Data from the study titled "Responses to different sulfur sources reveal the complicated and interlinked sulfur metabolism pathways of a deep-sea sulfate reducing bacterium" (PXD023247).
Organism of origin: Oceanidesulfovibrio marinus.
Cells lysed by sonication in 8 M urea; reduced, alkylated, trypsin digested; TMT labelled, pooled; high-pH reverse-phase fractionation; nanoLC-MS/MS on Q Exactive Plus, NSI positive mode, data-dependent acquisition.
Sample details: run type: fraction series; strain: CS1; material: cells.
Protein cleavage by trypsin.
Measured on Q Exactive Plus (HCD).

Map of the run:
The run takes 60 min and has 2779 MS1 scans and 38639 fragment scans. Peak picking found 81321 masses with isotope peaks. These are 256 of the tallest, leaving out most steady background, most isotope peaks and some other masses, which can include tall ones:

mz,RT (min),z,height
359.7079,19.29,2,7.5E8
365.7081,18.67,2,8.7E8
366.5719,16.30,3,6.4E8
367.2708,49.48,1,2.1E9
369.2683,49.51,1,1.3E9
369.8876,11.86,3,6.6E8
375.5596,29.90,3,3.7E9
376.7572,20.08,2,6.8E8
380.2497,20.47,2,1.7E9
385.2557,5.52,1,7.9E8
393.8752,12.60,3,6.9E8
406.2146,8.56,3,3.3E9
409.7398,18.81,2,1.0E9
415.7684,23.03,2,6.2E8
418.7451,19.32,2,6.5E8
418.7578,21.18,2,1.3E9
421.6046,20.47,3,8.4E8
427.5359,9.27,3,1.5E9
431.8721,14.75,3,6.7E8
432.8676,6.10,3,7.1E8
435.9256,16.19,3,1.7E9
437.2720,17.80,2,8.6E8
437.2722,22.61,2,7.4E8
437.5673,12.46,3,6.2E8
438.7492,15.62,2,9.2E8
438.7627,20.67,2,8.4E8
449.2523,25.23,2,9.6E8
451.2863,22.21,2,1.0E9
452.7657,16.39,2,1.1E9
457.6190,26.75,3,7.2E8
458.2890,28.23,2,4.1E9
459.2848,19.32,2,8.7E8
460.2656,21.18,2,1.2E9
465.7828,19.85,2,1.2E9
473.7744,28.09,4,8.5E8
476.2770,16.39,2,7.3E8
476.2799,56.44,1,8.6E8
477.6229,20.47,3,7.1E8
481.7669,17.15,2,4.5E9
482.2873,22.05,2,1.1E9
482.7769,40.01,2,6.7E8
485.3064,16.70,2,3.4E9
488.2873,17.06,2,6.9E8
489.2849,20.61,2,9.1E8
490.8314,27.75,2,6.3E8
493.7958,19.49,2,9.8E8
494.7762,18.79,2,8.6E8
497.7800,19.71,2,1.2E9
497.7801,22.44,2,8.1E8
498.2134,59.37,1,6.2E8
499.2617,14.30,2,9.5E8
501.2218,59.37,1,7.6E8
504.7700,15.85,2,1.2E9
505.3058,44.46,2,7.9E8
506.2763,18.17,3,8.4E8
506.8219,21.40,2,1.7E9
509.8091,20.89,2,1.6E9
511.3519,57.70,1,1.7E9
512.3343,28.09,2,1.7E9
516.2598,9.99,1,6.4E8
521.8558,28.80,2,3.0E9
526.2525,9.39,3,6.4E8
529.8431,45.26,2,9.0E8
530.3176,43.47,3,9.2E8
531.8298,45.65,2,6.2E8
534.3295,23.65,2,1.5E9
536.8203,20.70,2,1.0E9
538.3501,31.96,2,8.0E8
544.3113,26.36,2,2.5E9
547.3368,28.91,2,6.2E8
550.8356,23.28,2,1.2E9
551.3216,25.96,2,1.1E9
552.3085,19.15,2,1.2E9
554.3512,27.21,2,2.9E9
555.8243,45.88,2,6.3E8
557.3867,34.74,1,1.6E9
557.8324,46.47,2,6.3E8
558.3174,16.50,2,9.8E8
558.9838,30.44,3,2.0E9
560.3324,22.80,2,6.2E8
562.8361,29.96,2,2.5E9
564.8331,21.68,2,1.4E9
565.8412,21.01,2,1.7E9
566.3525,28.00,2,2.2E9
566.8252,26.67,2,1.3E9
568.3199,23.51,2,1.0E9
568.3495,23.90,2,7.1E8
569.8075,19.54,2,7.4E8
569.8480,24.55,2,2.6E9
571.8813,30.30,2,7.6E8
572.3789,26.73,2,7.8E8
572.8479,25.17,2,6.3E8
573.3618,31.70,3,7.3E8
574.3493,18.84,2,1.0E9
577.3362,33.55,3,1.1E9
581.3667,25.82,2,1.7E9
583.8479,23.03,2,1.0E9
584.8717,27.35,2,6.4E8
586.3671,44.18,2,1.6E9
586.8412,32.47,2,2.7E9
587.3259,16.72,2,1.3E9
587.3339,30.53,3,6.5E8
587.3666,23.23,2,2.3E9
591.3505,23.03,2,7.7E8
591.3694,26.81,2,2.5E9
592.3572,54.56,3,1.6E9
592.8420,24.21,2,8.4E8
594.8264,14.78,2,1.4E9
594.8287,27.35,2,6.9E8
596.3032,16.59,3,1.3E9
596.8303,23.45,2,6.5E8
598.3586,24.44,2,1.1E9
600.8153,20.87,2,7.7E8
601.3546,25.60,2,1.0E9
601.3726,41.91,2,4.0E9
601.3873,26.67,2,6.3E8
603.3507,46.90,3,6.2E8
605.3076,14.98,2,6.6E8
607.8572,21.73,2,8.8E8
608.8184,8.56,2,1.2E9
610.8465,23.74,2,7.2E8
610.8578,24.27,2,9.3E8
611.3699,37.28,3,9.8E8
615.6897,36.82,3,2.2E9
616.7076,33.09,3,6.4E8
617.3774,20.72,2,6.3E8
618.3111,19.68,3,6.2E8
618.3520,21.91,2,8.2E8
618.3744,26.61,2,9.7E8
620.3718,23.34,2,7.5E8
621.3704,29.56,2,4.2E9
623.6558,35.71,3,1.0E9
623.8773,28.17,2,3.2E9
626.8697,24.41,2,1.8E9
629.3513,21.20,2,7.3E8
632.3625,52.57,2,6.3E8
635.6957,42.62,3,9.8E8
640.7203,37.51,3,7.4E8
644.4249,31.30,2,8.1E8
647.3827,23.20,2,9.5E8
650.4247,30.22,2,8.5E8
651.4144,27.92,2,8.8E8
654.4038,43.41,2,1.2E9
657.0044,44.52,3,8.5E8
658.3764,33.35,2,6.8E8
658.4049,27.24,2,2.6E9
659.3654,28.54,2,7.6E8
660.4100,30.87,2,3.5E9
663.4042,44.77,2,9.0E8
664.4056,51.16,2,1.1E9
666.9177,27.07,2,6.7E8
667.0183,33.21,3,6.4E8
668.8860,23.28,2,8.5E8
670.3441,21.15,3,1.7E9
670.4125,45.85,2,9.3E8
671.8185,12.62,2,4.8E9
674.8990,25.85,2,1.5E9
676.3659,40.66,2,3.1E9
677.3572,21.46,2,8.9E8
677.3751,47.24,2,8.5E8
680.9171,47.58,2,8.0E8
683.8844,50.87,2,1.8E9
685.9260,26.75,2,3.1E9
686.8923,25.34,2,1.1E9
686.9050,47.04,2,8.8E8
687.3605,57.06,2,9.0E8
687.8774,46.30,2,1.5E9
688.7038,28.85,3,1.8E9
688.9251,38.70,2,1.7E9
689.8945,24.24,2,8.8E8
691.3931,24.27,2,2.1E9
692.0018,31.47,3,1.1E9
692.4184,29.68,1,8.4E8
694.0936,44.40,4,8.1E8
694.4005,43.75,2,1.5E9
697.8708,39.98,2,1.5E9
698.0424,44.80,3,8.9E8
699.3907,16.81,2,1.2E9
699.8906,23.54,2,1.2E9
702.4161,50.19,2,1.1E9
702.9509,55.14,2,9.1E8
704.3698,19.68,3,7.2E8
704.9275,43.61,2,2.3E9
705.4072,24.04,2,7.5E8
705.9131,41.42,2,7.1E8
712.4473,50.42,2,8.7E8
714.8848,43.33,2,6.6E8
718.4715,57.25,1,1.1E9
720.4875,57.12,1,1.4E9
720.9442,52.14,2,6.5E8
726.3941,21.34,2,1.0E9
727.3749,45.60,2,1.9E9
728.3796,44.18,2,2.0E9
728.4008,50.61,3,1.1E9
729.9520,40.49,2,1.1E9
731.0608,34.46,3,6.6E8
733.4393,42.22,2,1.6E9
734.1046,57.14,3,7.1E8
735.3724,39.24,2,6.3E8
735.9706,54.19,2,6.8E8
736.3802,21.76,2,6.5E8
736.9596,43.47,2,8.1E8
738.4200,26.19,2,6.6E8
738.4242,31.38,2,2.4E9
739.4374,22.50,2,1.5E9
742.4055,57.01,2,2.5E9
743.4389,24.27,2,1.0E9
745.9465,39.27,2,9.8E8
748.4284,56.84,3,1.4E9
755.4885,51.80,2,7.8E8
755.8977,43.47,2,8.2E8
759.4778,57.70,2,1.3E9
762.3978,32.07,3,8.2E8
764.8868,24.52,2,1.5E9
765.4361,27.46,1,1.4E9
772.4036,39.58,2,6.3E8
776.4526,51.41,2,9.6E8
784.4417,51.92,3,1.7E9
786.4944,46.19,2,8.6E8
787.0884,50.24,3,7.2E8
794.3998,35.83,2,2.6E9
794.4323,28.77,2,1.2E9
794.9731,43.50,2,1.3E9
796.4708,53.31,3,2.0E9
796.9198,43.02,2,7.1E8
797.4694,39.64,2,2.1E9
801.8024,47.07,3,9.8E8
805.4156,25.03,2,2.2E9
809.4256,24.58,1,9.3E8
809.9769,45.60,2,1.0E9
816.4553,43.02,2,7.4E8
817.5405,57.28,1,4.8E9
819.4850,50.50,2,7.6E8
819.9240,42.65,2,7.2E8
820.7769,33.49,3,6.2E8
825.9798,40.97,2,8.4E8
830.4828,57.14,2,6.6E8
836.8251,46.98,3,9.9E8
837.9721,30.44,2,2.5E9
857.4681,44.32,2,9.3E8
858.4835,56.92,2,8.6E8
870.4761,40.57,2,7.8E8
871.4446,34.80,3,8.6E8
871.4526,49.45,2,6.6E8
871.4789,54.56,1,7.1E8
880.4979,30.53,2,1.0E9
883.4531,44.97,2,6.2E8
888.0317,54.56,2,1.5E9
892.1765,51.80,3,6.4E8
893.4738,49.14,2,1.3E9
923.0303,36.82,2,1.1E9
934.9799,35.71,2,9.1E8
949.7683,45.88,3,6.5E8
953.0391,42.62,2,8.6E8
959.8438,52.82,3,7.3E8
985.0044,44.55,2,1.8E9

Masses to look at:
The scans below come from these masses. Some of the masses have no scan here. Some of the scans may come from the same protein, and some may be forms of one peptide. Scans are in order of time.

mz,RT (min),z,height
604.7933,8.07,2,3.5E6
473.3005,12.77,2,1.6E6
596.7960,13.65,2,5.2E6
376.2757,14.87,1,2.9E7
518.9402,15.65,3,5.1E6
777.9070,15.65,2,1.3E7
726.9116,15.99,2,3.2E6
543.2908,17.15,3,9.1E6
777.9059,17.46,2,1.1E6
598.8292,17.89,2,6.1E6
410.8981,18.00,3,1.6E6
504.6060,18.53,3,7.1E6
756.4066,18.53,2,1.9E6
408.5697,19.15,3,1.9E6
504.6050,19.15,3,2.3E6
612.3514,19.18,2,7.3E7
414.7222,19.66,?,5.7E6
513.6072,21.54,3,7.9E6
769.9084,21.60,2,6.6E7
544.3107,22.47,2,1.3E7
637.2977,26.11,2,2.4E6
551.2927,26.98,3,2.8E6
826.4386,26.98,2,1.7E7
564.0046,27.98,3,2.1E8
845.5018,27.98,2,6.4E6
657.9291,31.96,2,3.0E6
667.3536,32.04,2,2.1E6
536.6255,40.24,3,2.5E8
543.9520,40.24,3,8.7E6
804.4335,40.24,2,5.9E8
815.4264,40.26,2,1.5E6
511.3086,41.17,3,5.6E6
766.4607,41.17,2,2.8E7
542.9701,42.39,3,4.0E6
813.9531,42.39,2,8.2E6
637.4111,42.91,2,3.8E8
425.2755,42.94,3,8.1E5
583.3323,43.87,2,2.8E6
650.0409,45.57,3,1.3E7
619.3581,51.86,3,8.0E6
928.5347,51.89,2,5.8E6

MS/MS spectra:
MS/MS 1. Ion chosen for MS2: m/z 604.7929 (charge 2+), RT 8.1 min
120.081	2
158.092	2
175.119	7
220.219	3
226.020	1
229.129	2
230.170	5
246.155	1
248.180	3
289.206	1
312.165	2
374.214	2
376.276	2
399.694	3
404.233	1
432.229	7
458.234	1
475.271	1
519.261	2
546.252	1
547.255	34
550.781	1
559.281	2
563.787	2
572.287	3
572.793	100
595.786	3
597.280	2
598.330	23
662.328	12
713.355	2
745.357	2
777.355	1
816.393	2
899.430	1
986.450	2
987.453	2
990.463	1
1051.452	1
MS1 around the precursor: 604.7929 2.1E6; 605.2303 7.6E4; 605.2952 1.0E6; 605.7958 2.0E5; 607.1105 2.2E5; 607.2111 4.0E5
Peak assignments:
y1-NH3: 158.092
y1: 175.119
y2-NH3: 229.129
cleaved tag: 230.170
y2: 246.155
a1: 289.206
a2: 404.233
b2: 432.229
a3: 519.261
b3: 547.255
parent-CH4SO²⁺: 572.793
parent-H2O²⁺: 595.786
y6-CH4SO: 598.330
y6: 662.328
y7-CH4SO: 713.355
b5: 745.357
y7: 777.355
b6: 816.393
b7-CH4SO: 899.430
Suggested sequence: (+229.16)-SDDPTAM(+15.99)AR [99%]
Protein: 1-(5-phosphoribosyl)-5-[(5-phosphoribosylamino)methylideneamino] imidazole-4-carboxamide isomerase (hisA, A0A6P1ZFK2)

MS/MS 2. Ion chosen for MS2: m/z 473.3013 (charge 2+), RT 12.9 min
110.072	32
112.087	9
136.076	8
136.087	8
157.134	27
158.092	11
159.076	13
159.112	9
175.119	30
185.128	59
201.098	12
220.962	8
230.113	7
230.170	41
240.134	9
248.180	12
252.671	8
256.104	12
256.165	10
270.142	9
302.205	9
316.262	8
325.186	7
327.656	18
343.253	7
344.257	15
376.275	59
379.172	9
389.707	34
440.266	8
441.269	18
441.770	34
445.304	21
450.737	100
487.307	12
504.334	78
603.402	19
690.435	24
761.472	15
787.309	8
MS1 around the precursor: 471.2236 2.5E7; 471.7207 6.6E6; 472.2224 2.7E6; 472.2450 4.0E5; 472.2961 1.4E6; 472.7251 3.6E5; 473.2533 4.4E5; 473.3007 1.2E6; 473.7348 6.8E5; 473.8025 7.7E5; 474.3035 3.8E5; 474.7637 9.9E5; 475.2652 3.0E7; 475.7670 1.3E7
Peak assignments:
a2: 157.134
b2: 185.128
internal AAS: 230.113
cleaved tag: 230.170
b3: 256.165
b4-H2O: 325.186
y1: 376.275
y2-NH3: 487.307
y2: 504.334
y3: 603.402
y4: 690.435
y5: 761.472
Suggested sequence: IAASVQK(+229.16) [99%]
Protein: Anti-sigma factor antagonist (E8L03_19980, A0ABX6NLF7)

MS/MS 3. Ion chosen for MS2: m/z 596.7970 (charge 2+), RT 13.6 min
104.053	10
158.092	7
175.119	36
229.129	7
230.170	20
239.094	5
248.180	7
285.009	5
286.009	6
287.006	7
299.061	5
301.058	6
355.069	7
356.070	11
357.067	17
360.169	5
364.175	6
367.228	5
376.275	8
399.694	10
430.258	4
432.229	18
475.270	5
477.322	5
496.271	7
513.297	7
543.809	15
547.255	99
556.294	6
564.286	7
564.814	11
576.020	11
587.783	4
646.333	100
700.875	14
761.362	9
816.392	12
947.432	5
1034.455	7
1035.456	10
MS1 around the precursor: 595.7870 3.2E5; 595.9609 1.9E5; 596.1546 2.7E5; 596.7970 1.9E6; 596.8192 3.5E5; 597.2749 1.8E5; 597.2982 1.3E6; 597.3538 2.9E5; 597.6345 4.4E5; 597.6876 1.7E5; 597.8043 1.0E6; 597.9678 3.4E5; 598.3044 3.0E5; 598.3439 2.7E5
Compared with scan 1, this peptide measures about 15.99 Da lighter. Shared peaks include scan 1's b2, b3, b6 and y1. Moved by the same mass: that scan's y6 to 646.333, y7 to 761.362.
Peak assignments:
immonium M: 104.053
y1-NH3: 158.092
y1: 175.119
y2-NH3: 229.129
cleaved tag: 230.170
y3-NH3: 360.169
b2: 432.229
b3: 547.255
parent-H2O²⁺: 587.783
y6: 646.333
y7: 761.362
b6: 816.392
b7: 947.432
Suggested sequence: (+229.16)-SDDPTAMAR [99%]
Protein: 1-(5-phosphoribosyl)-5-[(5-phosphoribosylamino)methylideneamino] imidazole-4-carboxamide isomerase (hisA, A0A6P1ZFK2)

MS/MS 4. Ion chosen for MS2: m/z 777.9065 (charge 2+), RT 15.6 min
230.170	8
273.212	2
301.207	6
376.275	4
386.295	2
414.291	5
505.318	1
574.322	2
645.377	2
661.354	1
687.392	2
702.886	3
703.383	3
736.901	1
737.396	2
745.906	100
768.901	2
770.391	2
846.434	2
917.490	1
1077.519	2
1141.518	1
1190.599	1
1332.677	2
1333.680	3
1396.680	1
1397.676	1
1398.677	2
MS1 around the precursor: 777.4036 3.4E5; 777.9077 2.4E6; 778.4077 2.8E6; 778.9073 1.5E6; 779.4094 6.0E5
Peak assignments:
cleaved tag: 230.170
a1: 273.212
b1: 301.207
y1: 376.275
a2: 386.295
b2: 414.291
y2: 505.318
b3: 574.322
y4-CH4SO: 645.377
b4: 661.354
parent-CH4SO²⁺: 745.906
parent-H2O²⁺: 768.901
b6: 846.434
y7-CH4SO: 917.490
y8-CH4SO: 1077.519
y8: 1141.518
y9-CH4SO: 1190.599
Suggested sequence: (+229.16)-AIC(+57.02)SGQGM(+15.99)EK(+229.16) [99%]
Protein: 1-(5-phosphoribosyl)-5-[(5-phosphoribosylamino)methylideneamino] imidazole-4-carboxamide isomerase (hisA, A0A6P1ZFK2)

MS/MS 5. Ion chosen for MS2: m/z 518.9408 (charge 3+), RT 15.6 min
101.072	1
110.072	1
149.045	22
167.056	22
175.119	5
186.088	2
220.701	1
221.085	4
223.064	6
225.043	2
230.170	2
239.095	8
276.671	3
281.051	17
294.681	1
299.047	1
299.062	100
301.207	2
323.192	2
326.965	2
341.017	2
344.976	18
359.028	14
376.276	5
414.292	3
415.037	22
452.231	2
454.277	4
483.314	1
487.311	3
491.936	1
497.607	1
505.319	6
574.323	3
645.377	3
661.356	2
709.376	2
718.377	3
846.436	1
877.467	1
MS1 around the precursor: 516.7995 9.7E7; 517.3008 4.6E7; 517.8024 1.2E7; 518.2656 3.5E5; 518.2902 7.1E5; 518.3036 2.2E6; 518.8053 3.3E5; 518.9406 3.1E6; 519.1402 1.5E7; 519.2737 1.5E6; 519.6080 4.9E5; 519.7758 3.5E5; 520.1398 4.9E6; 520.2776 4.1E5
The same neutral mass as scan 4, in a different charge state and at about the same time. Recurring here: scan 4's b1, b2, b3, b4, b6, y1 and y2.
Peak assignments:
immonium Q: 101.072
cleaved tag: 230.170
b1: 301.207
y1: 376.276
b2: 414.292
y2-H2O: 487.311
parent-CH4SO³⁺: 497.607
y2: 505.319
b3: 574.323
y4-CH4SO: 645.377
b4: 661.356
y4: 709.376
b5: 718.377
b6: 846.436
Suggested sequence: (+229.16)-AIC(+57.02)SGQGM(+15.99)EK(+229.16) [90%]
Protein: 1-(5-phosphoribosyl)-5-[(5-phosphoribosylamino)methylideneamino] imidazole-4-carboxamide isomerase (hisA, A0A6P1ZFK2)

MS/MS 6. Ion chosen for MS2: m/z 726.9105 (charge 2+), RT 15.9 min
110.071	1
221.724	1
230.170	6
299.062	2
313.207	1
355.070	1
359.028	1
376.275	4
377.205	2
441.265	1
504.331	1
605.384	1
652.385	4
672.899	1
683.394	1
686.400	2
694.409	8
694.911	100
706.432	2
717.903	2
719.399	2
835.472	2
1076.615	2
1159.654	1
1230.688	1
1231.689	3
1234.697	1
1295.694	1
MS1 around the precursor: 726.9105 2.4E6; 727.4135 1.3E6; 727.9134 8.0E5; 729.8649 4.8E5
Peak assignments:
cleaved tag: 230.170
y1: 376.275
b1: 377.205
b2-CH4SO: 441.265
y2: 504.331
y3: 605.384
b4-CH4SO: 683.394
parent-CH4SO²⁺: 694.911
y4: 706.432
parent-H2O²⁺: 717.903
y5: 835.472
y7: 1076.615
Suggested sequence: (+229.16)-M(+15.99)QIETTQK(+229.16) [90%]
Protein: Anti-sigma factor antagonist (E8L03_19980, A0ABX6NLF7)

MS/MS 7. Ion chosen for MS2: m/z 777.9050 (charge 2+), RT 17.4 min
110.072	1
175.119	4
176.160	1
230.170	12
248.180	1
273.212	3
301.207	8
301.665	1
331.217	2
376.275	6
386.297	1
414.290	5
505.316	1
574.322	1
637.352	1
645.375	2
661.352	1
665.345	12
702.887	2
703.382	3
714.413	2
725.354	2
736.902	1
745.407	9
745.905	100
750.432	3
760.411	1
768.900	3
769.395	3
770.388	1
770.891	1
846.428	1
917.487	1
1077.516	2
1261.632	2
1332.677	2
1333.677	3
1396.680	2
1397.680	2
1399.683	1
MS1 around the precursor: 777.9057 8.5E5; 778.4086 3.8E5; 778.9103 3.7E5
The same precursor as scan 4, but 2 min later. Shared peaks include that scan's b1, b2, b3, b4, b6, y1 and y2.
Peak assignments:
cleaved tag: 230.170
a1: 273.212
b1: 301.207
y1: 376.275
a2: 386.297
b2: 414.290
y2: 505.316
b3: 574.322
y4-CH4SO: 645.375
b4: 661.352
parent-CH4SO²⁺: 745.905
parent-H2O²⁺: 768.900
parent-NH3²⁺: 769.395
b6: 846.428
y7-CH4SO: 917.487
y8-CH4SO: 1077.516
Suggested sequence: (+229.16)-AIC(+57.02)SGQGM(+15.99)EK(+229.16) [99%]
Protein: 1-(5-phosphoribosyl)-5-[(5-phosphoribosylamino)methylideneamino] imidazole-4-carboxamide isomerase (hisA, A0A6P1ZFK2)

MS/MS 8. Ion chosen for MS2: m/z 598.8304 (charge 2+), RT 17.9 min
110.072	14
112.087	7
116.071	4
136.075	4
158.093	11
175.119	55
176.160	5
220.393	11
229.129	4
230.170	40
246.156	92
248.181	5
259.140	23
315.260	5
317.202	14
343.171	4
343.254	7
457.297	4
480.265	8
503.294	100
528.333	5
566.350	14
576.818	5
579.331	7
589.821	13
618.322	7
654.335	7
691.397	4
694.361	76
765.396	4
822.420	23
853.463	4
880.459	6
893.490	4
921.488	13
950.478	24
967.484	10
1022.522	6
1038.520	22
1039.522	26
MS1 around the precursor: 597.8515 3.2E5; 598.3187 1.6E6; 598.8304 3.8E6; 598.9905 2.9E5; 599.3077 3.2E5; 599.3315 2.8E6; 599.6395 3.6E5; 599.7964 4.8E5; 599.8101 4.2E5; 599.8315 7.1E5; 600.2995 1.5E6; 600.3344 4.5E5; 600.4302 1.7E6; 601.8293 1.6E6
Peak assignments:
immonium R-NH3: 112.087
immonium Y: 136.075
y1-NH3: 158.093
y1: 175.119
cleaved tag: 230.170
y2-NH3: 259.140
b1: 317.202
b2: 480.265
y5: 503.294
b3: 579.331
parent-H2O²⁺: 589.821
y6: 618.322
b4: 694.361
b5: 765.396
b6: 822.420
y8: 880.459
a7: 893.490
b7: 921.488
Suggested sequence: (+229.16)-SYVDAGVTR [99%]
Protein: 1-(5-phosphoribosyl)-5-[(5-phosphoribosylamino)methylideneamino] imidazole-4-carboxamide isomerase (hisA, A0A6P1ZFK2)

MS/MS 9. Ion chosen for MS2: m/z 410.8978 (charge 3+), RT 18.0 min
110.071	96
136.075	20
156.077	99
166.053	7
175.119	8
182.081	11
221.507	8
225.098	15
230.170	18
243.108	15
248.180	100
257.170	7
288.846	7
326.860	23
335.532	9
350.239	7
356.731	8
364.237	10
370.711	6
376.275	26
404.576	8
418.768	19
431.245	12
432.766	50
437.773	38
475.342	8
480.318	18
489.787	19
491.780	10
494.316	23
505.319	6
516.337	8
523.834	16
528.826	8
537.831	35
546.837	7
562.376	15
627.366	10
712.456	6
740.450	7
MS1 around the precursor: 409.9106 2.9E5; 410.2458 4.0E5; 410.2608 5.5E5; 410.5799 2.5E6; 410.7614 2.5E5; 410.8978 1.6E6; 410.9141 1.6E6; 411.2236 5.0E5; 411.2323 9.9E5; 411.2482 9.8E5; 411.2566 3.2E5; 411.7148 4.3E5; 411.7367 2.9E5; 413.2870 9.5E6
Peak assignments:
immonium H: 110.071
immonium Y: 136.075
y1: 182.081
cleaved tag: 230.170
b4²⁺: 364.237
b5²⁺: 432.766
b6²⁺: 489.787
Suggested sequence: (+229.16)-RDIIHNAY [55%]
Protein: Phenylacetate-coenzyme A ligase (E8L03_02535, A0ABX6NE47), if the peptide is right

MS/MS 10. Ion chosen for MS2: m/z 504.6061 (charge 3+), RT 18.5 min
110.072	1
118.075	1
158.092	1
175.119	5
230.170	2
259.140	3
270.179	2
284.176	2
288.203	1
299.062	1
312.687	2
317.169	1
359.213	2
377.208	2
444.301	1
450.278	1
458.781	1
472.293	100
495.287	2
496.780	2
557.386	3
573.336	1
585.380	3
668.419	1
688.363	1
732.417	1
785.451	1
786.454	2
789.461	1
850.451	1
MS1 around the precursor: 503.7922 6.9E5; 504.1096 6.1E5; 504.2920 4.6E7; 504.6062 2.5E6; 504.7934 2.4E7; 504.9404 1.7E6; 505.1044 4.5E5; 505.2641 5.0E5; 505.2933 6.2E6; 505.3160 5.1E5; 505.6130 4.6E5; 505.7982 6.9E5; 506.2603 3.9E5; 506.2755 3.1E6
Peak assignments:
immonium H: 110.072
y1-NH3: 158.092
y1: 175.119
cleaved tag: 230.170
b3²⁺: 284.176
y2: 288.203
b4²⁺: 312.687
b5²⁺: 377.208
y5: 573.336
y6: 688.363
Suggested sequence: (+229.16)-LSHGEAN(+0.98)GVEIR [90%]
Protein: Crp/Fnr family transcriptional regulator (E8L03_07470, A0ABX6NDU6)

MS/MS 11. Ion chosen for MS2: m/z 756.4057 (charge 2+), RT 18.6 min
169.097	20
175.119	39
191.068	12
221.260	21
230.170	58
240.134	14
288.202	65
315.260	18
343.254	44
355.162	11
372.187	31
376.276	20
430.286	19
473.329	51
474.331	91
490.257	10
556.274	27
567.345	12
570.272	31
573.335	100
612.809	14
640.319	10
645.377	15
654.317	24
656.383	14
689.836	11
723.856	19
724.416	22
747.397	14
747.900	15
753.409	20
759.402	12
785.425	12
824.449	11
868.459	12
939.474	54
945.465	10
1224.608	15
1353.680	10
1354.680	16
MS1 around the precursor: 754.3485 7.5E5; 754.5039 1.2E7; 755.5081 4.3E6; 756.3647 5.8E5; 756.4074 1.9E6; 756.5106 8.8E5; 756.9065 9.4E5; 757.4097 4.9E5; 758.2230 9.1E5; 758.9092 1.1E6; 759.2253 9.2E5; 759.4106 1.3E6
Same neutral mass as scan 10, in a different charge state and at about the same time. The peaks in common include that scan's y1, y2 and y5.
Peak assignments:
y1: 175.119
cleaved tag: 230.170
y2: 288.202
a1: 315.260
b1: 343.254
b2: 430.286
b3: 567.345
y5: 573.335
b10²⁺: 612.809
parent-H2O²⁺: 747.397
parent-H2O²⁺ 13C: 747.900
b5: 753.409
y7: 759.402
b6: 824.449
b7: 939.474
y9: 945.465
b10: 1224.608
Suggested sequence: (+229.16)-LSHGEAN(+0.98)GVEIR [99%]
Protein: Crp/Fnr family transcriptional regulator (E8L03_07470, A0ABX6NDU6)

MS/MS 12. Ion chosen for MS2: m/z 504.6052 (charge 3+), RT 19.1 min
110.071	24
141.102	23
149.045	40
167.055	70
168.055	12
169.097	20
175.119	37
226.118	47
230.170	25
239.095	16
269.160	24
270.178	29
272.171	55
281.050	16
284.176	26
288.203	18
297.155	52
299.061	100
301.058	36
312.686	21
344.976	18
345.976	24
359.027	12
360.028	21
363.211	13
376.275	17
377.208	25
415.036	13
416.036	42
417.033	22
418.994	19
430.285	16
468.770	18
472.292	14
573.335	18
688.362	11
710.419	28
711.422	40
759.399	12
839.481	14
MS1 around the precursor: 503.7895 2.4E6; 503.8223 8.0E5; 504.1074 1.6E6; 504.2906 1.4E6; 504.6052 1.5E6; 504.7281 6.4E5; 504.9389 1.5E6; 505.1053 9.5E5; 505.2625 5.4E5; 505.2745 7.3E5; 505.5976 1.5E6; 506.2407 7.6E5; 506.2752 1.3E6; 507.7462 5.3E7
The same precursor as scan 10. The peaks in common include that scan's b3²⁺, b4²⁺, b5²⁺, y1, y2, y5 and y6.
Peak assignments:
immonium H: 110.071
y1: 175.119
cleaved tag: 230.170
b3²⁺: 284.176
y2: 288.203
b4²⁺: 312.686
b5²⁺: 377.208
b2: 430.285
y5: 573.335
y6: 688.362
y7: 759.399
Suggested sequence: (+229.16)-LSHGEAN(+0.98)GVEIR [99%]
Protein: Crp/Fnr family transcriptional regulator (E8L03_07470, A0ABX6NDU6)

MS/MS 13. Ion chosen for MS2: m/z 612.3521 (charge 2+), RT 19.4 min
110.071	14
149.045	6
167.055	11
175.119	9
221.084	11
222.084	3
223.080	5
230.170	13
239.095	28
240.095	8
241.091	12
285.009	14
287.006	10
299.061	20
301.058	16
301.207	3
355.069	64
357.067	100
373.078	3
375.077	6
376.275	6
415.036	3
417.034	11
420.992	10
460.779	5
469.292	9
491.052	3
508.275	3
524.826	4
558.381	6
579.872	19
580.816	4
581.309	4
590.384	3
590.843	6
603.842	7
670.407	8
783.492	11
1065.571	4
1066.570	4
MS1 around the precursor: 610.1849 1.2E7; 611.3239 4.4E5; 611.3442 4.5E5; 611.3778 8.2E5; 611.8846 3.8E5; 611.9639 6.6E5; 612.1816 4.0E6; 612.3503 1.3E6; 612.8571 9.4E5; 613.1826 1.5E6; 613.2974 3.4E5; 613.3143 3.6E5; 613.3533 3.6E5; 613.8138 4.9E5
Peak assignments:
y1: 175.119
cleaved tag: 230.170
b1: 301.207
parent-NH3²⁺: 603.842
Suggested sequence: (+229.16)-ATVVGYTQR [90%]
Protein: Phenylacetate-coenzyme A ligase (E8L03_02535, A0ABX6NE47)

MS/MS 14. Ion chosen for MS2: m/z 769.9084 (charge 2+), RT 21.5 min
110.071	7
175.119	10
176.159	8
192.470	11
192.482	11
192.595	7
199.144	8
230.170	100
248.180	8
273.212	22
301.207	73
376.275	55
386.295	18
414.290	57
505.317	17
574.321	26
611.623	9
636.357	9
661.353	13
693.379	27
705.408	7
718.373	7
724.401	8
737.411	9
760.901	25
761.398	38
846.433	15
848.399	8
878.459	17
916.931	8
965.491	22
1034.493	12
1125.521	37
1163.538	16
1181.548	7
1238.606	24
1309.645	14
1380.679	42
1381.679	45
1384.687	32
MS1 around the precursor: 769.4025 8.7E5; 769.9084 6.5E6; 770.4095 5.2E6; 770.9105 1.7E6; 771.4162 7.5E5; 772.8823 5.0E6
Against scan 7, the neutral mass is about 15.99 Da lighter. The peaks in common include scan 7's b1, b2, b3, b4, b6, y1 and y2.
Peak assignments:
cleaved tag: 230.170
a1: 273.212
b1: 301.207
y1: 376.275
a2: 386.295
b2: 414.290
y2: 505.317
b3: 574.321
y3: 636.357
b4: 661.353
y4: 693.379
b5: 718.373
parent-H2O²⁺: 760.901
parent-NH3²⁺: 761.398
b6: 846.433
y6: 878.459
y7: 965.491
b8: 1034.493
y8: 1125.521
b9: 1163.538
y9: 1238.606
Suggested sequence: (+229.16)-AIC(+57.02)SGQGMEK(+229.16) [99%]
Protein: 1-(5-phosphoribosyl)-5-[(5-phosphoribosylamino)methylideneamino] imidazole-4-carboxamide isomerase (hisA, A0A6P1ZFK2)

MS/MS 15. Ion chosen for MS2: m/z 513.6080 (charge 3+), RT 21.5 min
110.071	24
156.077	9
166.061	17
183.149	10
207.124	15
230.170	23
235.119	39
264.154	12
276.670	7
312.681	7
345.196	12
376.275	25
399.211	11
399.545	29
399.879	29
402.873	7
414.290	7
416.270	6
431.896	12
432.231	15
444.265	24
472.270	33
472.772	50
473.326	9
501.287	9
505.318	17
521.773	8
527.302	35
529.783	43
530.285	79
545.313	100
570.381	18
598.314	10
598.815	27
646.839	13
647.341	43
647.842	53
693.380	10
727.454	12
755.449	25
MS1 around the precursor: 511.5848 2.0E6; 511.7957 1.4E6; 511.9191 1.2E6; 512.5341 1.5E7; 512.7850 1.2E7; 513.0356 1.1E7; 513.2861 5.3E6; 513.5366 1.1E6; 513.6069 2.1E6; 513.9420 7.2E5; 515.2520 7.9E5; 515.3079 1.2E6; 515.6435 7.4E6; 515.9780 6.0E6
Same neutral mass as scan 14, in a different charge state and at about the same time. Shared peaks include that scan's b2, y1, y2 and y4.
Peak assignments:
cleaved tag: 230.170
y1: 376.275
b2: 414.290
y2: 505.318
y4: 693.380
Suggested sequence: (+229.16)-AIC(+57.02)SGQGMEK(+229.16) [90%]
Protein: 1-(5-phosphoribosyl)-5-[(5-phosphoribosylamino)methylideneamino] imidazole-4-carboxamide isomerase (hisA, A0A6P1ZFK2)

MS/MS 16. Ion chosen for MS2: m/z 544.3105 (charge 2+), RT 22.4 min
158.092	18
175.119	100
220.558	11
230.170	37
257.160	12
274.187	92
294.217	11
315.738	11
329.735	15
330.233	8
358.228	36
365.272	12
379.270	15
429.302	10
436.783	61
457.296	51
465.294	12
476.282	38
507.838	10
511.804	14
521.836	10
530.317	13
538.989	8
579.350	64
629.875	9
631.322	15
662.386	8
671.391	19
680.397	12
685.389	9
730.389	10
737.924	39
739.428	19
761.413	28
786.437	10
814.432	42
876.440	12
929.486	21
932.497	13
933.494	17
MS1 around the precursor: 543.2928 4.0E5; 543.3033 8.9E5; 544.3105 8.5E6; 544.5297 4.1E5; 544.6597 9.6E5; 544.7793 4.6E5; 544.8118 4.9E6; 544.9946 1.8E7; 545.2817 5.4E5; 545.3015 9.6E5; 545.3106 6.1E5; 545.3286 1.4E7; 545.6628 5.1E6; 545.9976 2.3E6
Peak assignments:
y1-NH3: 158.092
y1: 175.119
cleaved tag: 230.170
y2-NH3: 257.160
y2: 274.187
a1: 330.233
b1: 358.228
a2: 429.302
b2: 457.296
y5: 631.322
b4: 685.389
y6: 730.389
a5: 786.437
b5: 814.432
Suggested sequence: (+229.16)-QVPMEVR [98%]
Protein: Small ribosomal subunit protein uS7 (rpsG, A0A6P1ZH07)

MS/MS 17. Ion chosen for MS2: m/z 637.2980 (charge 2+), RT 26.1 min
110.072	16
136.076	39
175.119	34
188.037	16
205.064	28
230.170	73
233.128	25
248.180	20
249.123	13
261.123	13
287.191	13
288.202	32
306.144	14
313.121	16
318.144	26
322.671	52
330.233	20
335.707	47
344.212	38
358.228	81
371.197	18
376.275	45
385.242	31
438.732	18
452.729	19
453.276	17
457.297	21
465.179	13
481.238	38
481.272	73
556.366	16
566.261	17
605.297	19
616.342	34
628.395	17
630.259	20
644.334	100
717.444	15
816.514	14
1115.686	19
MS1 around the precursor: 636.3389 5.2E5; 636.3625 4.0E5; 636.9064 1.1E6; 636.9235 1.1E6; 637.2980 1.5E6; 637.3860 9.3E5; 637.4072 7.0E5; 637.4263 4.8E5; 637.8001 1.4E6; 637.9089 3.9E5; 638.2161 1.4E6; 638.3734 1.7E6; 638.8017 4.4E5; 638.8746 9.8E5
Peak assignments:
immonium H: 110.072
immonium Y: 136.076
cleaved tag: 230.170
y2-CH4SO: 249.123
y3-CH4SO: 306.144
y2: 313.121
internal PYG: 318.144
b1: 344.212
b4²⁺: 371.197
b5²⁺: 452.729
a2: 453.276
internal PYGM(+15.99): 465.179
b6²⁺: 481.238
b2: 481.272
y5-CH4SO: 566.261
parent-CH4SO²⁺: 605.297
a3: 616.342
y5: 630.259
b3: 644.334
Suggested sequence: (+229.16)-NHYPYGM(+15.99)F [99%]
Protein: Phenylacetate-coenzyme A ligase (E8L03_02535, A0ABX6NE47)

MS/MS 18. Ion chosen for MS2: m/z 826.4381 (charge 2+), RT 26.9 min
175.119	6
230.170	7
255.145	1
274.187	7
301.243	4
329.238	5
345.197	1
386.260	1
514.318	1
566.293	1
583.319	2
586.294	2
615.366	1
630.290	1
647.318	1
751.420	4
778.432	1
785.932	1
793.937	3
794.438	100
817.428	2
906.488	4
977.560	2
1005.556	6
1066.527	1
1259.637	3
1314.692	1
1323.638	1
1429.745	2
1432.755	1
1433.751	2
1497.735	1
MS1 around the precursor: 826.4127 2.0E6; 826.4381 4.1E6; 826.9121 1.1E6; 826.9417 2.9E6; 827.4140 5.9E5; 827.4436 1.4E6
Peak assignments:
y1: 175.119
cleaved tag: 230.170
y2: 274.187
a1: 301.243
b1: 329.238
b2: 386.260
b4: 514.318
y5-CH4SO: 583.319
b5: 615.366
y5-NH3: 630.290
y5: 647.318
b6: 778.432
parent-CH4SO²⁺: 794.438
parent-H2O²⁺: 817.428
b7: 906.488
a8: 977.560
b8: 1005.556
y12-CH4SO: 1259.637
b11-CH4SO: 1314.692
y12: 1323.638
Suggested sequence: (+229.16)-VGGATYQVPM(+15.99)EVR [99%]
Protein: Small ribosomal subunit protein uS7 (rpsG, A0A6P1ZH07)

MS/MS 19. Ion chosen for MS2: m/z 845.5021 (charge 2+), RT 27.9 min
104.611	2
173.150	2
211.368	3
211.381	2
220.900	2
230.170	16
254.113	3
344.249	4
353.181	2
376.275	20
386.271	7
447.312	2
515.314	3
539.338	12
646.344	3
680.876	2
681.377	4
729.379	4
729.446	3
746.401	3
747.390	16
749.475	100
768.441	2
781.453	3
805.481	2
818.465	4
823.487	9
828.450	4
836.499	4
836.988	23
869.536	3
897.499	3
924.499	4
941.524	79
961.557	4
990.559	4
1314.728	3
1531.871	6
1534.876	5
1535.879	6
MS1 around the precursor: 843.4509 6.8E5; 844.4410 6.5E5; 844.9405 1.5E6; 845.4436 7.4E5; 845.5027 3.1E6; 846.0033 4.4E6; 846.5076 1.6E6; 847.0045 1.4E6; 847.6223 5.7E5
Peak assignments:
cleaved tag: 230.170
y1: 376.275
b1: 386.271
b2: 515.314
y2: 539.338
b4: 729.446
y4: 749.475
parent-H2O²⁺: 836.499
parent-NH3²⁺: 836.988
b6-NH3: 924.499
b6: 941.524
y6: 961.557
b9: 1314.728
Suggested sequence: (+229.16)-REITPDPIYK(+229.16) [99%]
Protein: Small ribosomal subunit protein uS7 (rpsG, A0A6P1ZH07)

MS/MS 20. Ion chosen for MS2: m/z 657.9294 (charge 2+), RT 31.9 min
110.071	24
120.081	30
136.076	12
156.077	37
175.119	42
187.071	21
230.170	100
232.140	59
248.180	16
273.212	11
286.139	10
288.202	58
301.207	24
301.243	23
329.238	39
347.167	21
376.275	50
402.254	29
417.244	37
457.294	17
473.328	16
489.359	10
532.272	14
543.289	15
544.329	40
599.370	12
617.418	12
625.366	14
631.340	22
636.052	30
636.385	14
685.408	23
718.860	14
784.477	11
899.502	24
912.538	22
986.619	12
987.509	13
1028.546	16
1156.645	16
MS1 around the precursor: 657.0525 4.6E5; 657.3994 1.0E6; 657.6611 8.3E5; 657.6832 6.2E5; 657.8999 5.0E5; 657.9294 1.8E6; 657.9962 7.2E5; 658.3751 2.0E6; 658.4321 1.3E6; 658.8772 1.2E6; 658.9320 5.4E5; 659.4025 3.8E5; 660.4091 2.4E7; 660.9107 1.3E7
Peak assignments:
cleaved tag: 230.170
a1: 301.243
b1: 329.238
y1: 376.275
b2: 457.294
y2: 489.359
b4: 599.370
y3: 617.418
y7: 986.619
Suggested sequence: (+229.16)-VQAAVQLK(+229.16) [99%]
Protein: PAS domain-containing protein (DQK91_10345, A0A6P1ZG63)
Likely also present: (+229.16)-VAVADVDEIR, charge 2, m/z 658.37; its peaks: y1 175.119, y2 288.202, y3 417.244, y4 532.272, y5 631.340, b5 685.408, b6 784.477, b7 899.502, y9 987.509, b8 1028.546

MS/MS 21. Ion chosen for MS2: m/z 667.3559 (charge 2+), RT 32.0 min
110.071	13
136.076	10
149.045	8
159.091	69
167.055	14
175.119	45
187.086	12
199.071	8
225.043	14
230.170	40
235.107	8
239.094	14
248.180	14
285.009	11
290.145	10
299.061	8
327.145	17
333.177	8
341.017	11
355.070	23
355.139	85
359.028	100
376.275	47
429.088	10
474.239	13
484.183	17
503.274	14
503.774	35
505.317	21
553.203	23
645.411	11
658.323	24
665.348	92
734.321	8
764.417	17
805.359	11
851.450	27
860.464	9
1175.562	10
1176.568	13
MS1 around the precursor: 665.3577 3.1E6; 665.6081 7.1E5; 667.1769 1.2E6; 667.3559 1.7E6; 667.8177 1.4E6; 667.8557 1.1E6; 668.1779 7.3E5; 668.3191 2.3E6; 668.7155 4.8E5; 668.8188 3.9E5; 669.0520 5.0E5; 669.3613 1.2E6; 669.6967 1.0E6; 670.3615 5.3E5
Peak assignments:
y1: 175.119
cleaved tag: 230.170
b2: 474.239
b4: 734.321
b5: 805.359
y7: 860.464
Suggested sequence: (+229.16)-EDMEALQLR [90%]
Protein: Phenylacetate-coenzyme A ligase (E8L03_02535, A0ABX6NE47)

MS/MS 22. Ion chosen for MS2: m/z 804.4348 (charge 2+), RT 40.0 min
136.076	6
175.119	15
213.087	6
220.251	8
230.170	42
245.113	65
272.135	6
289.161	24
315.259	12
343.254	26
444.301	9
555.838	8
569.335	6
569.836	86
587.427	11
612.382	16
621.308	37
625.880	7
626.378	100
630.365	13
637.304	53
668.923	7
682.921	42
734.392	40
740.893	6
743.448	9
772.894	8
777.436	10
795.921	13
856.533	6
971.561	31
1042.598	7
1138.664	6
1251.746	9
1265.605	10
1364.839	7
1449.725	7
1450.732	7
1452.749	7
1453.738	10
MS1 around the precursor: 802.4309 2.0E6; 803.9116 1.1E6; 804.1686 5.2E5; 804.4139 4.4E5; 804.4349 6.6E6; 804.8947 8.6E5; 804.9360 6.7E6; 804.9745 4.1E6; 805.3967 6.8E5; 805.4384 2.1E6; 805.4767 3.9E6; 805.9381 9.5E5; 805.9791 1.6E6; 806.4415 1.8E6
Peak assignments:
immonium Y: 136.076
y1: 175.119
cleaved tag: 230.170
y2-NH3: 272.135
y2: 289.161
a1: 315.259
b1: 343.254
b2: 444.301
b4: 630.365
y5: 637.304
b5: 743.448
parent-NH3²⁺: 795.921
b6: 856.533
b7: 971.561
b8: 1042.598
y11: 1265.605
Suggested sequence: (+229.16)-LTGELLDAYNNR [99%]
Protein: Small ribosomal subunit protein uS7 (rpsG, A0A6P1ZH07)

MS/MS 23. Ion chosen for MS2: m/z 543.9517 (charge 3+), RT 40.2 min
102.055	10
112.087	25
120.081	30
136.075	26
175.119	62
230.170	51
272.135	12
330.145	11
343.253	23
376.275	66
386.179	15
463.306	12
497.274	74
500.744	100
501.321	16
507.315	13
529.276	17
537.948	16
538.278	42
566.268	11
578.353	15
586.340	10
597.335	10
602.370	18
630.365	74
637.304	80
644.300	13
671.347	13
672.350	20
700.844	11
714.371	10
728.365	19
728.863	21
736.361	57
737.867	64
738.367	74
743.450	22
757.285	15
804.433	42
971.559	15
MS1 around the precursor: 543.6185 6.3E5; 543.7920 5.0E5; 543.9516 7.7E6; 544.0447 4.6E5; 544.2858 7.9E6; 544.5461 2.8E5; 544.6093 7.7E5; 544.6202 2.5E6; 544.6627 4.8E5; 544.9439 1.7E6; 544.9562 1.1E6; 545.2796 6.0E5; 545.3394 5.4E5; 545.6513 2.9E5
Relative to scan 22, the neutral mass is about 21.98 Da heavier. Shared peaks include scan 22's b1, b4, b5, y1 and y5.
Peak assignments:
immonium E: 102.055
immonium R-NH3: 112.087
immonium Y: 136.075
y1: 175.119
cleaved tag: 230.170
y2-NH3: 272.135
b1: 343.253
y3-NH3: 386.179
y8²⁺: 500.744
b3: 501.321
parent-H2O³⁺: 537.948
parent-NH3³⁺: 538.278
y4: 566.268
a4: 602.370
b4: 630.365
y5: 637.304
y11²⁺: 644.300
b5: 743.450
y6-NH3: 757.285
Suggested sequence: (+229.16)-LTGELLDAYNNR with a sodium ion in place of a proton (+21.982 Da); the site is not settled [90%]
Protein: Small ribosomal subunit protein uS7 (rpsG, A0A6P1ZH07)

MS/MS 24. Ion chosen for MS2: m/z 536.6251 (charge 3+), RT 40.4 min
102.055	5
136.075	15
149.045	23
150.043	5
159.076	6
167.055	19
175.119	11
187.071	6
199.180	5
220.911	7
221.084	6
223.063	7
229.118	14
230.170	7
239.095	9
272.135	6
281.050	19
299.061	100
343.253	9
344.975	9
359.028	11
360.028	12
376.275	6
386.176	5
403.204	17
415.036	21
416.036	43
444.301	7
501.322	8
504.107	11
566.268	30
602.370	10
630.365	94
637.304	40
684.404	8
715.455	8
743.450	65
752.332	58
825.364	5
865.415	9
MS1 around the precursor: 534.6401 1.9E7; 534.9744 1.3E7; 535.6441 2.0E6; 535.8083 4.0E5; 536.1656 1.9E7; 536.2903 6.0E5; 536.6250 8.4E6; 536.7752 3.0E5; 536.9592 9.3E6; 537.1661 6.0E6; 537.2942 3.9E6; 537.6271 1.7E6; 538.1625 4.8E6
Same neutral mass as scan 22, at another charge and at about the same time. Recurring here: scan 22's b1, b2, b4, b5, y1 and y5.
Peak assignments:
immonium E: 102.055
immonium Y: 136.075
internal TG: 159.076
y1: 175.119
internal GE: 187.071
internal LD: 229.118
cleaved tag: 230.170
y2-NH3: 272.135
b1: 343.253
y3-NH3: 386.176
y3: 403.204
b2: 444.301
b3: 501.322
y4: 566.268
a4: 602.370
b4: 630.365
y5: 637.304
a5: 715.455
b5: 743.450
y6: 752.332
y7: 865.415
Suggested sequence: (+229.16)-LTGELLDAYNNR [99%]
Protein: Small ribosomal subunit protein uS7 (rpsG, A0A6P1ZH07)

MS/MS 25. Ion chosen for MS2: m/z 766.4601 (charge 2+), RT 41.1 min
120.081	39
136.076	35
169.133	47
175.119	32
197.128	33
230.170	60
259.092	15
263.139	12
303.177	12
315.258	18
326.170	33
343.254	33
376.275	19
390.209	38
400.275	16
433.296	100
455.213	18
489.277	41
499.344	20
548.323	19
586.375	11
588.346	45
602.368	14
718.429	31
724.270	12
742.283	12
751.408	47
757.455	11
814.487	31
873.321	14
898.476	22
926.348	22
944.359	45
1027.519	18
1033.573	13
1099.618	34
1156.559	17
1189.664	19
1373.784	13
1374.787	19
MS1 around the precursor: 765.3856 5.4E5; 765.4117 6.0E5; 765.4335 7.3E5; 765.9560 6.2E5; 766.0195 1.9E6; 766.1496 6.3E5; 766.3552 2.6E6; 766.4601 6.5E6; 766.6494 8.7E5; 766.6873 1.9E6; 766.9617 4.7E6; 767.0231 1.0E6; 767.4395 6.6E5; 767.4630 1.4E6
Peak assignments:
cleaved tag: 230.170
a1: 315.258
b1: 343.254
y1: 376.275
b2: 400.275
y2: 433.296
b3: 499.344
y3: 548.323
b4: 586.375
y5: 718.429
parent-H2O²⁺: 757.455
b6: 814.487
y8: 1033.573
b9: 1099.618
y10: 1189.664
Suggested sequence: (+229.16)-IGVSLDAVDGK(+229.16) [99%]
Protein: 1-(5-phosphoribosyl)-5-[(5-phosphoribosylamino)methylideneamino] imidazole-4-carboxamide isomerase (hisA, A0A6P1ZFK2)

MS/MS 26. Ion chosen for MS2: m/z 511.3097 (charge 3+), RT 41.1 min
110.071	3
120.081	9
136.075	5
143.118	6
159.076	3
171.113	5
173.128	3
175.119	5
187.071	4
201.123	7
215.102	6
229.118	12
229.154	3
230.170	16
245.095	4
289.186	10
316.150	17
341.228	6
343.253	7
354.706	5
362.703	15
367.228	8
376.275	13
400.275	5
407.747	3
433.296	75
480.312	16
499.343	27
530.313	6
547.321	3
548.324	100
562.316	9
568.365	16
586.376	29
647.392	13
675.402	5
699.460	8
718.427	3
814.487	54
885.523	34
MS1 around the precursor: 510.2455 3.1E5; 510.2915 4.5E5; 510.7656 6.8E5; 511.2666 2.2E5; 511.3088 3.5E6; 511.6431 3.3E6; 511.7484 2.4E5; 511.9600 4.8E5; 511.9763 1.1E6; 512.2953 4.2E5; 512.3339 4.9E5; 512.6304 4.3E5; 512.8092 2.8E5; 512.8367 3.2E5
Same neutral mass as scan 25, at another charge and at about the same time. Recurring here: that scan's b2, b3, b4, b6, y1, y2, y3 and y5.
Peak assignments:
internal AV-CO: 143.118
internal DA-CO: 159.076
internal AV: 171.113
internal SL-CO: 173.128
internal DA: 187.071
internal SL: 201.123
internal VD: 215.102
internal LD: 229.118
cleaved tag: 230.170
internal SLD: 316.150
b1: 343.253
y1: 376.275
b2: 400.275
y2: 433.296
b3: 499.343
y3-H2O: 530.313
y3: 548.324
b4-H2O: 568.365
b4: 586.376
y4: 647.392
b5: 699.460
y5: 718.427
b6: 814.487
b7: 885.523
Suggested sequence: (+229.16)-IGVSLDAVDGK(+229.16) [99%]
Protein: 1-(5-phosphoribosyl)-5-[(5-phosphoribosylamino)methylideneamino] imidazole-4-carboxamide isomerase (hisA, A0A6P1ZFK2)

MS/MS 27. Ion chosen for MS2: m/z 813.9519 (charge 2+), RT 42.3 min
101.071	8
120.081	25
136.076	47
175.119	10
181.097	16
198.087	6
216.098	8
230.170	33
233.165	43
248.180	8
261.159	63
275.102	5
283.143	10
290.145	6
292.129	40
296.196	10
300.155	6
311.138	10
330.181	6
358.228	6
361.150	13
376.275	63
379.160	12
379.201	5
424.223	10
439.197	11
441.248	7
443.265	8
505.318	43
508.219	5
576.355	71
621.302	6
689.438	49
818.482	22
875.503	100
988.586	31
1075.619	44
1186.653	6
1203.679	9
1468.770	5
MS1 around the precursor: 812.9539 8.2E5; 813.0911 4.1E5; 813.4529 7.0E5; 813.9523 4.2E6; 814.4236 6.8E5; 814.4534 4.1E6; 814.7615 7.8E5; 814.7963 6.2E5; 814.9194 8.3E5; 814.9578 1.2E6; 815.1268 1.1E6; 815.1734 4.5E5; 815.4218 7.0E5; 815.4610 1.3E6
Peak assignments:
immonium Q: 101.071
immonium F: 120.081
immonium Y: 136.076
internal QS-H2O: 198.087
internal QS: 216.098
cleaved tag: 230.170
a2: 233.165
b2: 261.159
internal FY-CO: 283.143
internal YQ: 292.129
internal LGE: 300.155
internal FY: 311.138
internal YQS-H2O: 361.150
y1: 376.275
internal YQS: 379.160
b3: 424.223
internal FYQ: 439.197
y2: 505.318
y3: 576.355
b5-H2O: 621.302
y4: 689.438
y5: 818.482
y6: 875.503
y7: 988.586
y8: 1075.619
y9-NH3: 1186.653
y9: 1203.679
Suggested sequence: IFYQSLGELAEK(+229.16) [99%]
Protein: Small ribosomal subunit protein uS7 (rpsG, A0A6P1ZH07)

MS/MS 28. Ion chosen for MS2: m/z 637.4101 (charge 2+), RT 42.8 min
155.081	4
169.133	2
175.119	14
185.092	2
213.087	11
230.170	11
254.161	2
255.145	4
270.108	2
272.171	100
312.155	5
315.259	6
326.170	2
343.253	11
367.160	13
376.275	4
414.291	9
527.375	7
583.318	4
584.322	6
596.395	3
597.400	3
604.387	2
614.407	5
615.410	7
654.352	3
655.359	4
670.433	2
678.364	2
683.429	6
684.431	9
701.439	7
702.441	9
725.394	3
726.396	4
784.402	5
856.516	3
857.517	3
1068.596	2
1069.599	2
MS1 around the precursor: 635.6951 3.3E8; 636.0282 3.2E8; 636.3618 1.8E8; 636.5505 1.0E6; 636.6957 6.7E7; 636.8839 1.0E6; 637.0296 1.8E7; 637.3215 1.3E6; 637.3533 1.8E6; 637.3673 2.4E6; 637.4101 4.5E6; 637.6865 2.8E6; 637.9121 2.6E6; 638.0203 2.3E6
Peak assignments:
cleaved tag: 230.170
a1: 315.259
b1: 343.253
y1: 376.275
y3: 604.387
b4: 670.433
Suggested sequence: (+229.16)-IIVDIDK(+229.16) [90%]
Protein: 4Fe-4S dicluster domain-containing protein (DQK91_19625, A0A6P1ZB29)

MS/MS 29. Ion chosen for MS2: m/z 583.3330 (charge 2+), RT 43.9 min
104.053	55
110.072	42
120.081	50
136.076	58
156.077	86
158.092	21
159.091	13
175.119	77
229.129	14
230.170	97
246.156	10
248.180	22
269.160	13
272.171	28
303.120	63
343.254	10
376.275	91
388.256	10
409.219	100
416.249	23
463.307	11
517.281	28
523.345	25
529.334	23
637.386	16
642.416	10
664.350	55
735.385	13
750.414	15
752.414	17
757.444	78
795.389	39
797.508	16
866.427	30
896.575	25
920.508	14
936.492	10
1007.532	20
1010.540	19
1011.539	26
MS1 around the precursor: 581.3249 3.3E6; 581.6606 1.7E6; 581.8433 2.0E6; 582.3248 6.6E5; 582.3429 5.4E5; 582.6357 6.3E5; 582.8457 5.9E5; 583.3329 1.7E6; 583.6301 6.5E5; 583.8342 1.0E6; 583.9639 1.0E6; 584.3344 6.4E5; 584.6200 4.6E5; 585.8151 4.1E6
Peak assignments:
immonium Y: 136.076
y1-NH3: 158.092
immonium W: 159.091
y1: 175.119
y2-NH3: 229.129
cleaved tag: 230.170
y2: 246.156
a1: 388.256
y3: 409.219
b1: 416.249
b2: 529.334
b3: 642.416
y6: 750.414
b4: 757.444
b5: 920.508
Suggested sequence: (+229.16)-WLIN(+0.98)YAR [99%]
Protein: Small ribosomal subunit protein uS7 (rpsG, A0A6P1ZH07)

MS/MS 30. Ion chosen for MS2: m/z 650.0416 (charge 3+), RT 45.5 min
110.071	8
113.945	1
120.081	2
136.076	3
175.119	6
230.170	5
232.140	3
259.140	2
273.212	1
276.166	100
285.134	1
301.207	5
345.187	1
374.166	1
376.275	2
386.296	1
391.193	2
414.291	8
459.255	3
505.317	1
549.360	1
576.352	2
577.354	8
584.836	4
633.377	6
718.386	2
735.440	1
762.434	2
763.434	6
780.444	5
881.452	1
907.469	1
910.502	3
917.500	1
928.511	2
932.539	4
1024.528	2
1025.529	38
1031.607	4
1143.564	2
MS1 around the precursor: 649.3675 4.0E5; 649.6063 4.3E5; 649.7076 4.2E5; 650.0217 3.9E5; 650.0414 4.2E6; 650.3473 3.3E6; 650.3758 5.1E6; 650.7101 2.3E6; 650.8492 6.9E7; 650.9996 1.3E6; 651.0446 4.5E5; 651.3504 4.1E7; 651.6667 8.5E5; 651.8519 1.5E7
Peak assignments:
immonium H: 110.071
immonium F: 120.081
cleaved tag: 230.170
y1: 376.275
y6²⁺: 459.255
y2: 505.317
y3: 576.352
b10²⁺: 584.836
y4: 633.377
b6: 762.434
y5: 780.444
y6: 917.500
b8: 932.539
b9: 1031.607
Suggested sequence: (+229.16)-GLFTGGLGVHFGAEK(+229.16) [99%]
Protein: Phenylacetate-coenzyme A ligase (E8L03_02535, A0ABX6NE47)

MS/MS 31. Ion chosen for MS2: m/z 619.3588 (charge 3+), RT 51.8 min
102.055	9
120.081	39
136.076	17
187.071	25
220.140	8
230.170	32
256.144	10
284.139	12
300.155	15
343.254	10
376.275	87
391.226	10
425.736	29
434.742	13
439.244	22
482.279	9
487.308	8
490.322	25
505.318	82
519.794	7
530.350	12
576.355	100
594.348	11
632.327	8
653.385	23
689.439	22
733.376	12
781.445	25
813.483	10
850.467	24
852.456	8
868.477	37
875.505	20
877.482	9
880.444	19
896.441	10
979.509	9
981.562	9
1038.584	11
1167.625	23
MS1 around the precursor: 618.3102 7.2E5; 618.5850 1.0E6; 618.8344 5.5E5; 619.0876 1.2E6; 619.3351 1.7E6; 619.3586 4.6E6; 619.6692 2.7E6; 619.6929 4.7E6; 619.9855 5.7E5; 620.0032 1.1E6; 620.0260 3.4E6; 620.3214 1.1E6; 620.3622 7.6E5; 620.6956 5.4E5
Against scan 27, this peptide measures about 229.17 Da heavier. Shared peaks include scan 27's y1, y2, y3, y4 and y6. Shifted by that mass: scan 27's b2 to 490.322, b3 to 653.385.
Peak assignments:
immonium E: 102.055
immonium F: 120.081
immonium Y: 136.076
internal GE: 187.071
cleaved tag: 230.170
internal LGE: 300.155
b1: 343.254
y1: 376.275
y2-H2O: 487.308
b2: 490.322
y2: 505.318
y3: 576.355
b3: 653.385
y4: 689.439
b4: 781.445
b5-H2O: 850.467
b5: 868.477
y6: 875.505
b6: 981.562
b7: 1038.584
b8: 1167.625
Suggested sequence: (+229.16)-IFYQSLGELAEK(+229.16) [99%]
Protein: Small ribosomal subunit protein uS7 (rpsG, A0A6P1ZH07)
Likely also present: (+229.16)-VGMDTFVPWAM(+15.99)K(+229.16), charge 3, m/z 619.33; its peaks: y3 594.348, b4 632.327, b5 733.376, y5 877.482, b6 880.444, b7 979.509

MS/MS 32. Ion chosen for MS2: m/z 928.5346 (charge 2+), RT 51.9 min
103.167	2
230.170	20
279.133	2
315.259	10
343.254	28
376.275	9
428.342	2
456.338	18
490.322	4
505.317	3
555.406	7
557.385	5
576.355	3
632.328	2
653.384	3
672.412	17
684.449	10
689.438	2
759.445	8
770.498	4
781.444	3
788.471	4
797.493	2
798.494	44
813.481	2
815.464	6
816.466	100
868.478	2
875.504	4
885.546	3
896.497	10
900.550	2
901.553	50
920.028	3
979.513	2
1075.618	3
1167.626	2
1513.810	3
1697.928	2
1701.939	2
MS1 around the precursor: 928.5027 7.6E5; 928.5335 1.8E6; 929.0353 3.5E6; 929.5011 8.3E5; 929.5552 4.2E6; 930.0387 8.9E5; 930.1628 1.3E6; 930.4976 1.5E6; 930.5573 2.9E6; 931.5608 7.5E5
Same neutral mass as scan 31, at another charge and at about the same time. Shared peaks include that scan's b4, b5, b8, y1, y2, y3, y4 and y6.
Peak assignments:
cleaved tag: 230.170
a1: 315.259
b1: 343.254
y1: 376.275
b2: 490.322
y2: 505.317
y3: 576.355
b3: 653.384
y4-NH3: 672.412
y4: 689.438
b4: 781.444
b5: 868.478
y6: 875.504
y8: 1075.618
b8: 1167.626
y11: 1513.810
Suggested sequence: (+229.16)-IFYQSLGELAEK(+229.16) [99%]
Protein: Small ribosomal subunit protein uS7 (rpsG, A0A6P1ZH07)

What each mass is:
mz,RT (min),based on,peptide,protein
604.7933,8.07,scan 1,(+229.16)-SDDPTAM(+15.99)AR,hisA
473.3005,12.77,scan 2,IAASVQK(+229.16),Anti-sigma factor antagonist (A0ABX6NLF7)
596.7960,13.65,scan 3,(+229.16)-SDDPTAMAR,hisA
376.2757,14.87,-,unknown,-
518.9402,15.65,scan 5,(+229.16)-AIC(+57.02)SGQGM(+15.99)EK(+229.16),hisA
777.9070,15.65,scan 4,(+229.16)-AIC(+57.02)SGQGM(+15.99)EK(+229.16),hisA
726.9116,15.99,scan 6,(+229.16)-M(+15.99)QIETTQK(+229.16),Anti-sigma factor antagonist (A0ABX6NLF7)
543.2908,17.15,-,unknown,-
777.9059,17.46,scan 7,(+229.16)-AIC(+57.02)SGQGM(+15.99)EK(+229.16),hisA
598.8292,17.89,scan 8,(+229.16)-SYVDAGVTR,hisA
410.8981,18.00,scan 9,(+229.16)-RDIIHNAY (uncertain),"Phenylacetate-coenzyme A ligase (A0ABX6NE47), if the peptide is right"
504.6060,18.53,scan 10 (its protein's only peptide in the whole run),(+229.16)-LSHGEAN(+0.98)GVEIR,Crp/Fnr family transcriptional regulator (A0ABX6NDU6) (rests on one peptide)
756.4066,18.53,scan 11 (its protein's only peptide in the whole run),(+229.16)-LSHGEAN(+0.98)GVEIR,Crp/Fnr family transcriptional regulator (A0ABX6NDU6) (rests on one peptide)
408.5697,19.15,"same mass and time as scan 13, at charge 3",(+229.16)-ATVVGYTQR,Phenylacetate-coenzyme A ligase (A0ABX6NE47)
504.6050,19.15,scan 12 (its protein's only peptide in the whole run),(+229.16)-LSHGEAN(+0.98)GVEIR,Crp/Fnr family transcriptional regulator (A0ABX6NDU6) (rests on one peptide)
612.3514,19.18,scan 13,(+229.16)-ATVVGYTQR,Phenylacetate-coenzyme A ligase (A0ABX6NE47)
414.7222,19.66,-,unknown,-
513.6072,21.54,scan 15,(+229.16)-AIC(+57.02)SGQGMEK(+229.16),hisA
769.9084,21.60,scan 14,(+229.16)-AIC(+57.02)SGQGMEK(+229.16),hisA
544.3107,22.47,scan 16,(+229.16)-QVPMEVR,rpsG
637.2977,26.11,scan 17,(+229.16)-NHYPYGM(+15.99)F,Phenylacetate-coenzyme A ligase (A0ABX6NE47)
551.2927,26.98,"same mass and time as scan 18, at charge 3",(+229.16)-VGGATYQVPM(+15.99)EVR,rpsG
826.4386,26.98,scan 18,(+229.16)-VGGATYQVPM(+15.99)EVR,rpsG
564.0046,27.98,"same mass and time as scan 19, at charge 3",(+229.16)-REITPDPIYK(+229.16),rpsG
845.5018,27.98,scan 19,(+229.16)-REITPDPIYK(+229.16),rpsG
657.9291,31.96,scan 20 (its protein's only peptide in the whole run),(+229.16)-VQAAVQLK(+229.16),PAS domain-containing protein (A0A6P1ZG63) (rests on one peptide)
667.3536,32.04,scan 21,(+229.16)-EDMEALQLR,Phenylacetate-coenzyme A ligase (A0ABX6NE47)
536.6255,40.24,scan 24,(+229.16)-LTGELLDAYNNR,rpsG
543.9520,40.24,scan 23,"(+229.16)-LTGELLDAYNNR, carrying a sodium ion in place of a proton (+21.982 Da) at an undetermined site",rpsG
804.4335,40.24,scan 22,(+229.16)-LTGELLDAYNNR,rpsG
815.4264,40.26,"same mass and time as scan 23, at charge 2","(+229.16)-LTGELLDAYNNR, carrying a sodium ion in place of a proton (+21.982 Da) at an undetermined site",rpsG
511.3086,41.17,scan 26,(+229.16)-IGVSLDAVDGK(+229.16),hisA
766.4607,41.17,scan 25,(+229.16)-IGVSLDAVDGK(+229.16),hisA
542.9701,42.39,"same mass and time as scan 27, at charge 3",IFYQSLGELAEK(+229.16),rpsG
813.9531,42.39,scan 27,IFYQSLGELAEK(+229.16),rpsG
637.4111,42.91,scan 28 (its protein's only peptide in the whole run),(+229.16)-IIVDIDK(+229.16),4Fe-4S dicluster domain-containing protein (A0A6P1ZB29) (rests on one peptide)
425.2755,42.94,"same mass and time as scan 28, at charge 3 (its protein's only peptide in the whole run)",(+229.16)-IIVDIDK(+229.16),4Fe-4S dicluster domain-containing protein (A0A6P1ZB29) (rests on one peptide)
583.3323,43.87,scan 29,(+229.16)-WLIN(+0.98)YAR,rpsG
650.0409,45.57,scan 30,(+229.16)-GLFTGGLGVHFGAEK(+229.16),Phenylacetate-coenzyme A ligase (A0ABX6NE47)
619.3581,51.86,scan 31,(+229.16)-IFYQSLGELAEK(+229.16),rpsG
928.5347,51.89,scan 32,(+229.16)-IFYQSLGELAEK(+229.16),rpsG

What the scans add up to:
- Scans 1, 3, 4, 5, 7, 8, 14, 15, 25 and 26: 4 peptides of 1-(5-phosphoribosyl)-5-[(5-phosphoribosylamino)methylideneamino] imidazole-4-carboxamide isomerase (hisA, A0A6P1ZFK2). These scans cover residues 29-37, 68-77, 95-103 and 128-138 of its 247 residues.
- Scans 2 and 6: 2 peptides of Anti-sigma factor antagonist (E8L03_19980, A0ABX6NLF7). These scans cover residues 1-8 and 81-87 of its 114 residues.
- Scans 13, 17, 21 and 30: 4 peptides of Phenylacetate-coenzyme A ligase (E8L03_02535, A0ABX6NE47). These scans cover residues 13-21, 70-77, 97-105 and 136-150 of its 433 residues. Scan 9 may belong here too.
- Scans 16, 18, 19, 22, 23, 24, 27, 29, 31 and 32: 6 peptides of Small ribosomal subunit protein uS7 (rpsG, A0A6P1ZH07). These scans cover residues 10-19, 42-53, 80-92, 103-109 and 120-131 of its 156 residues.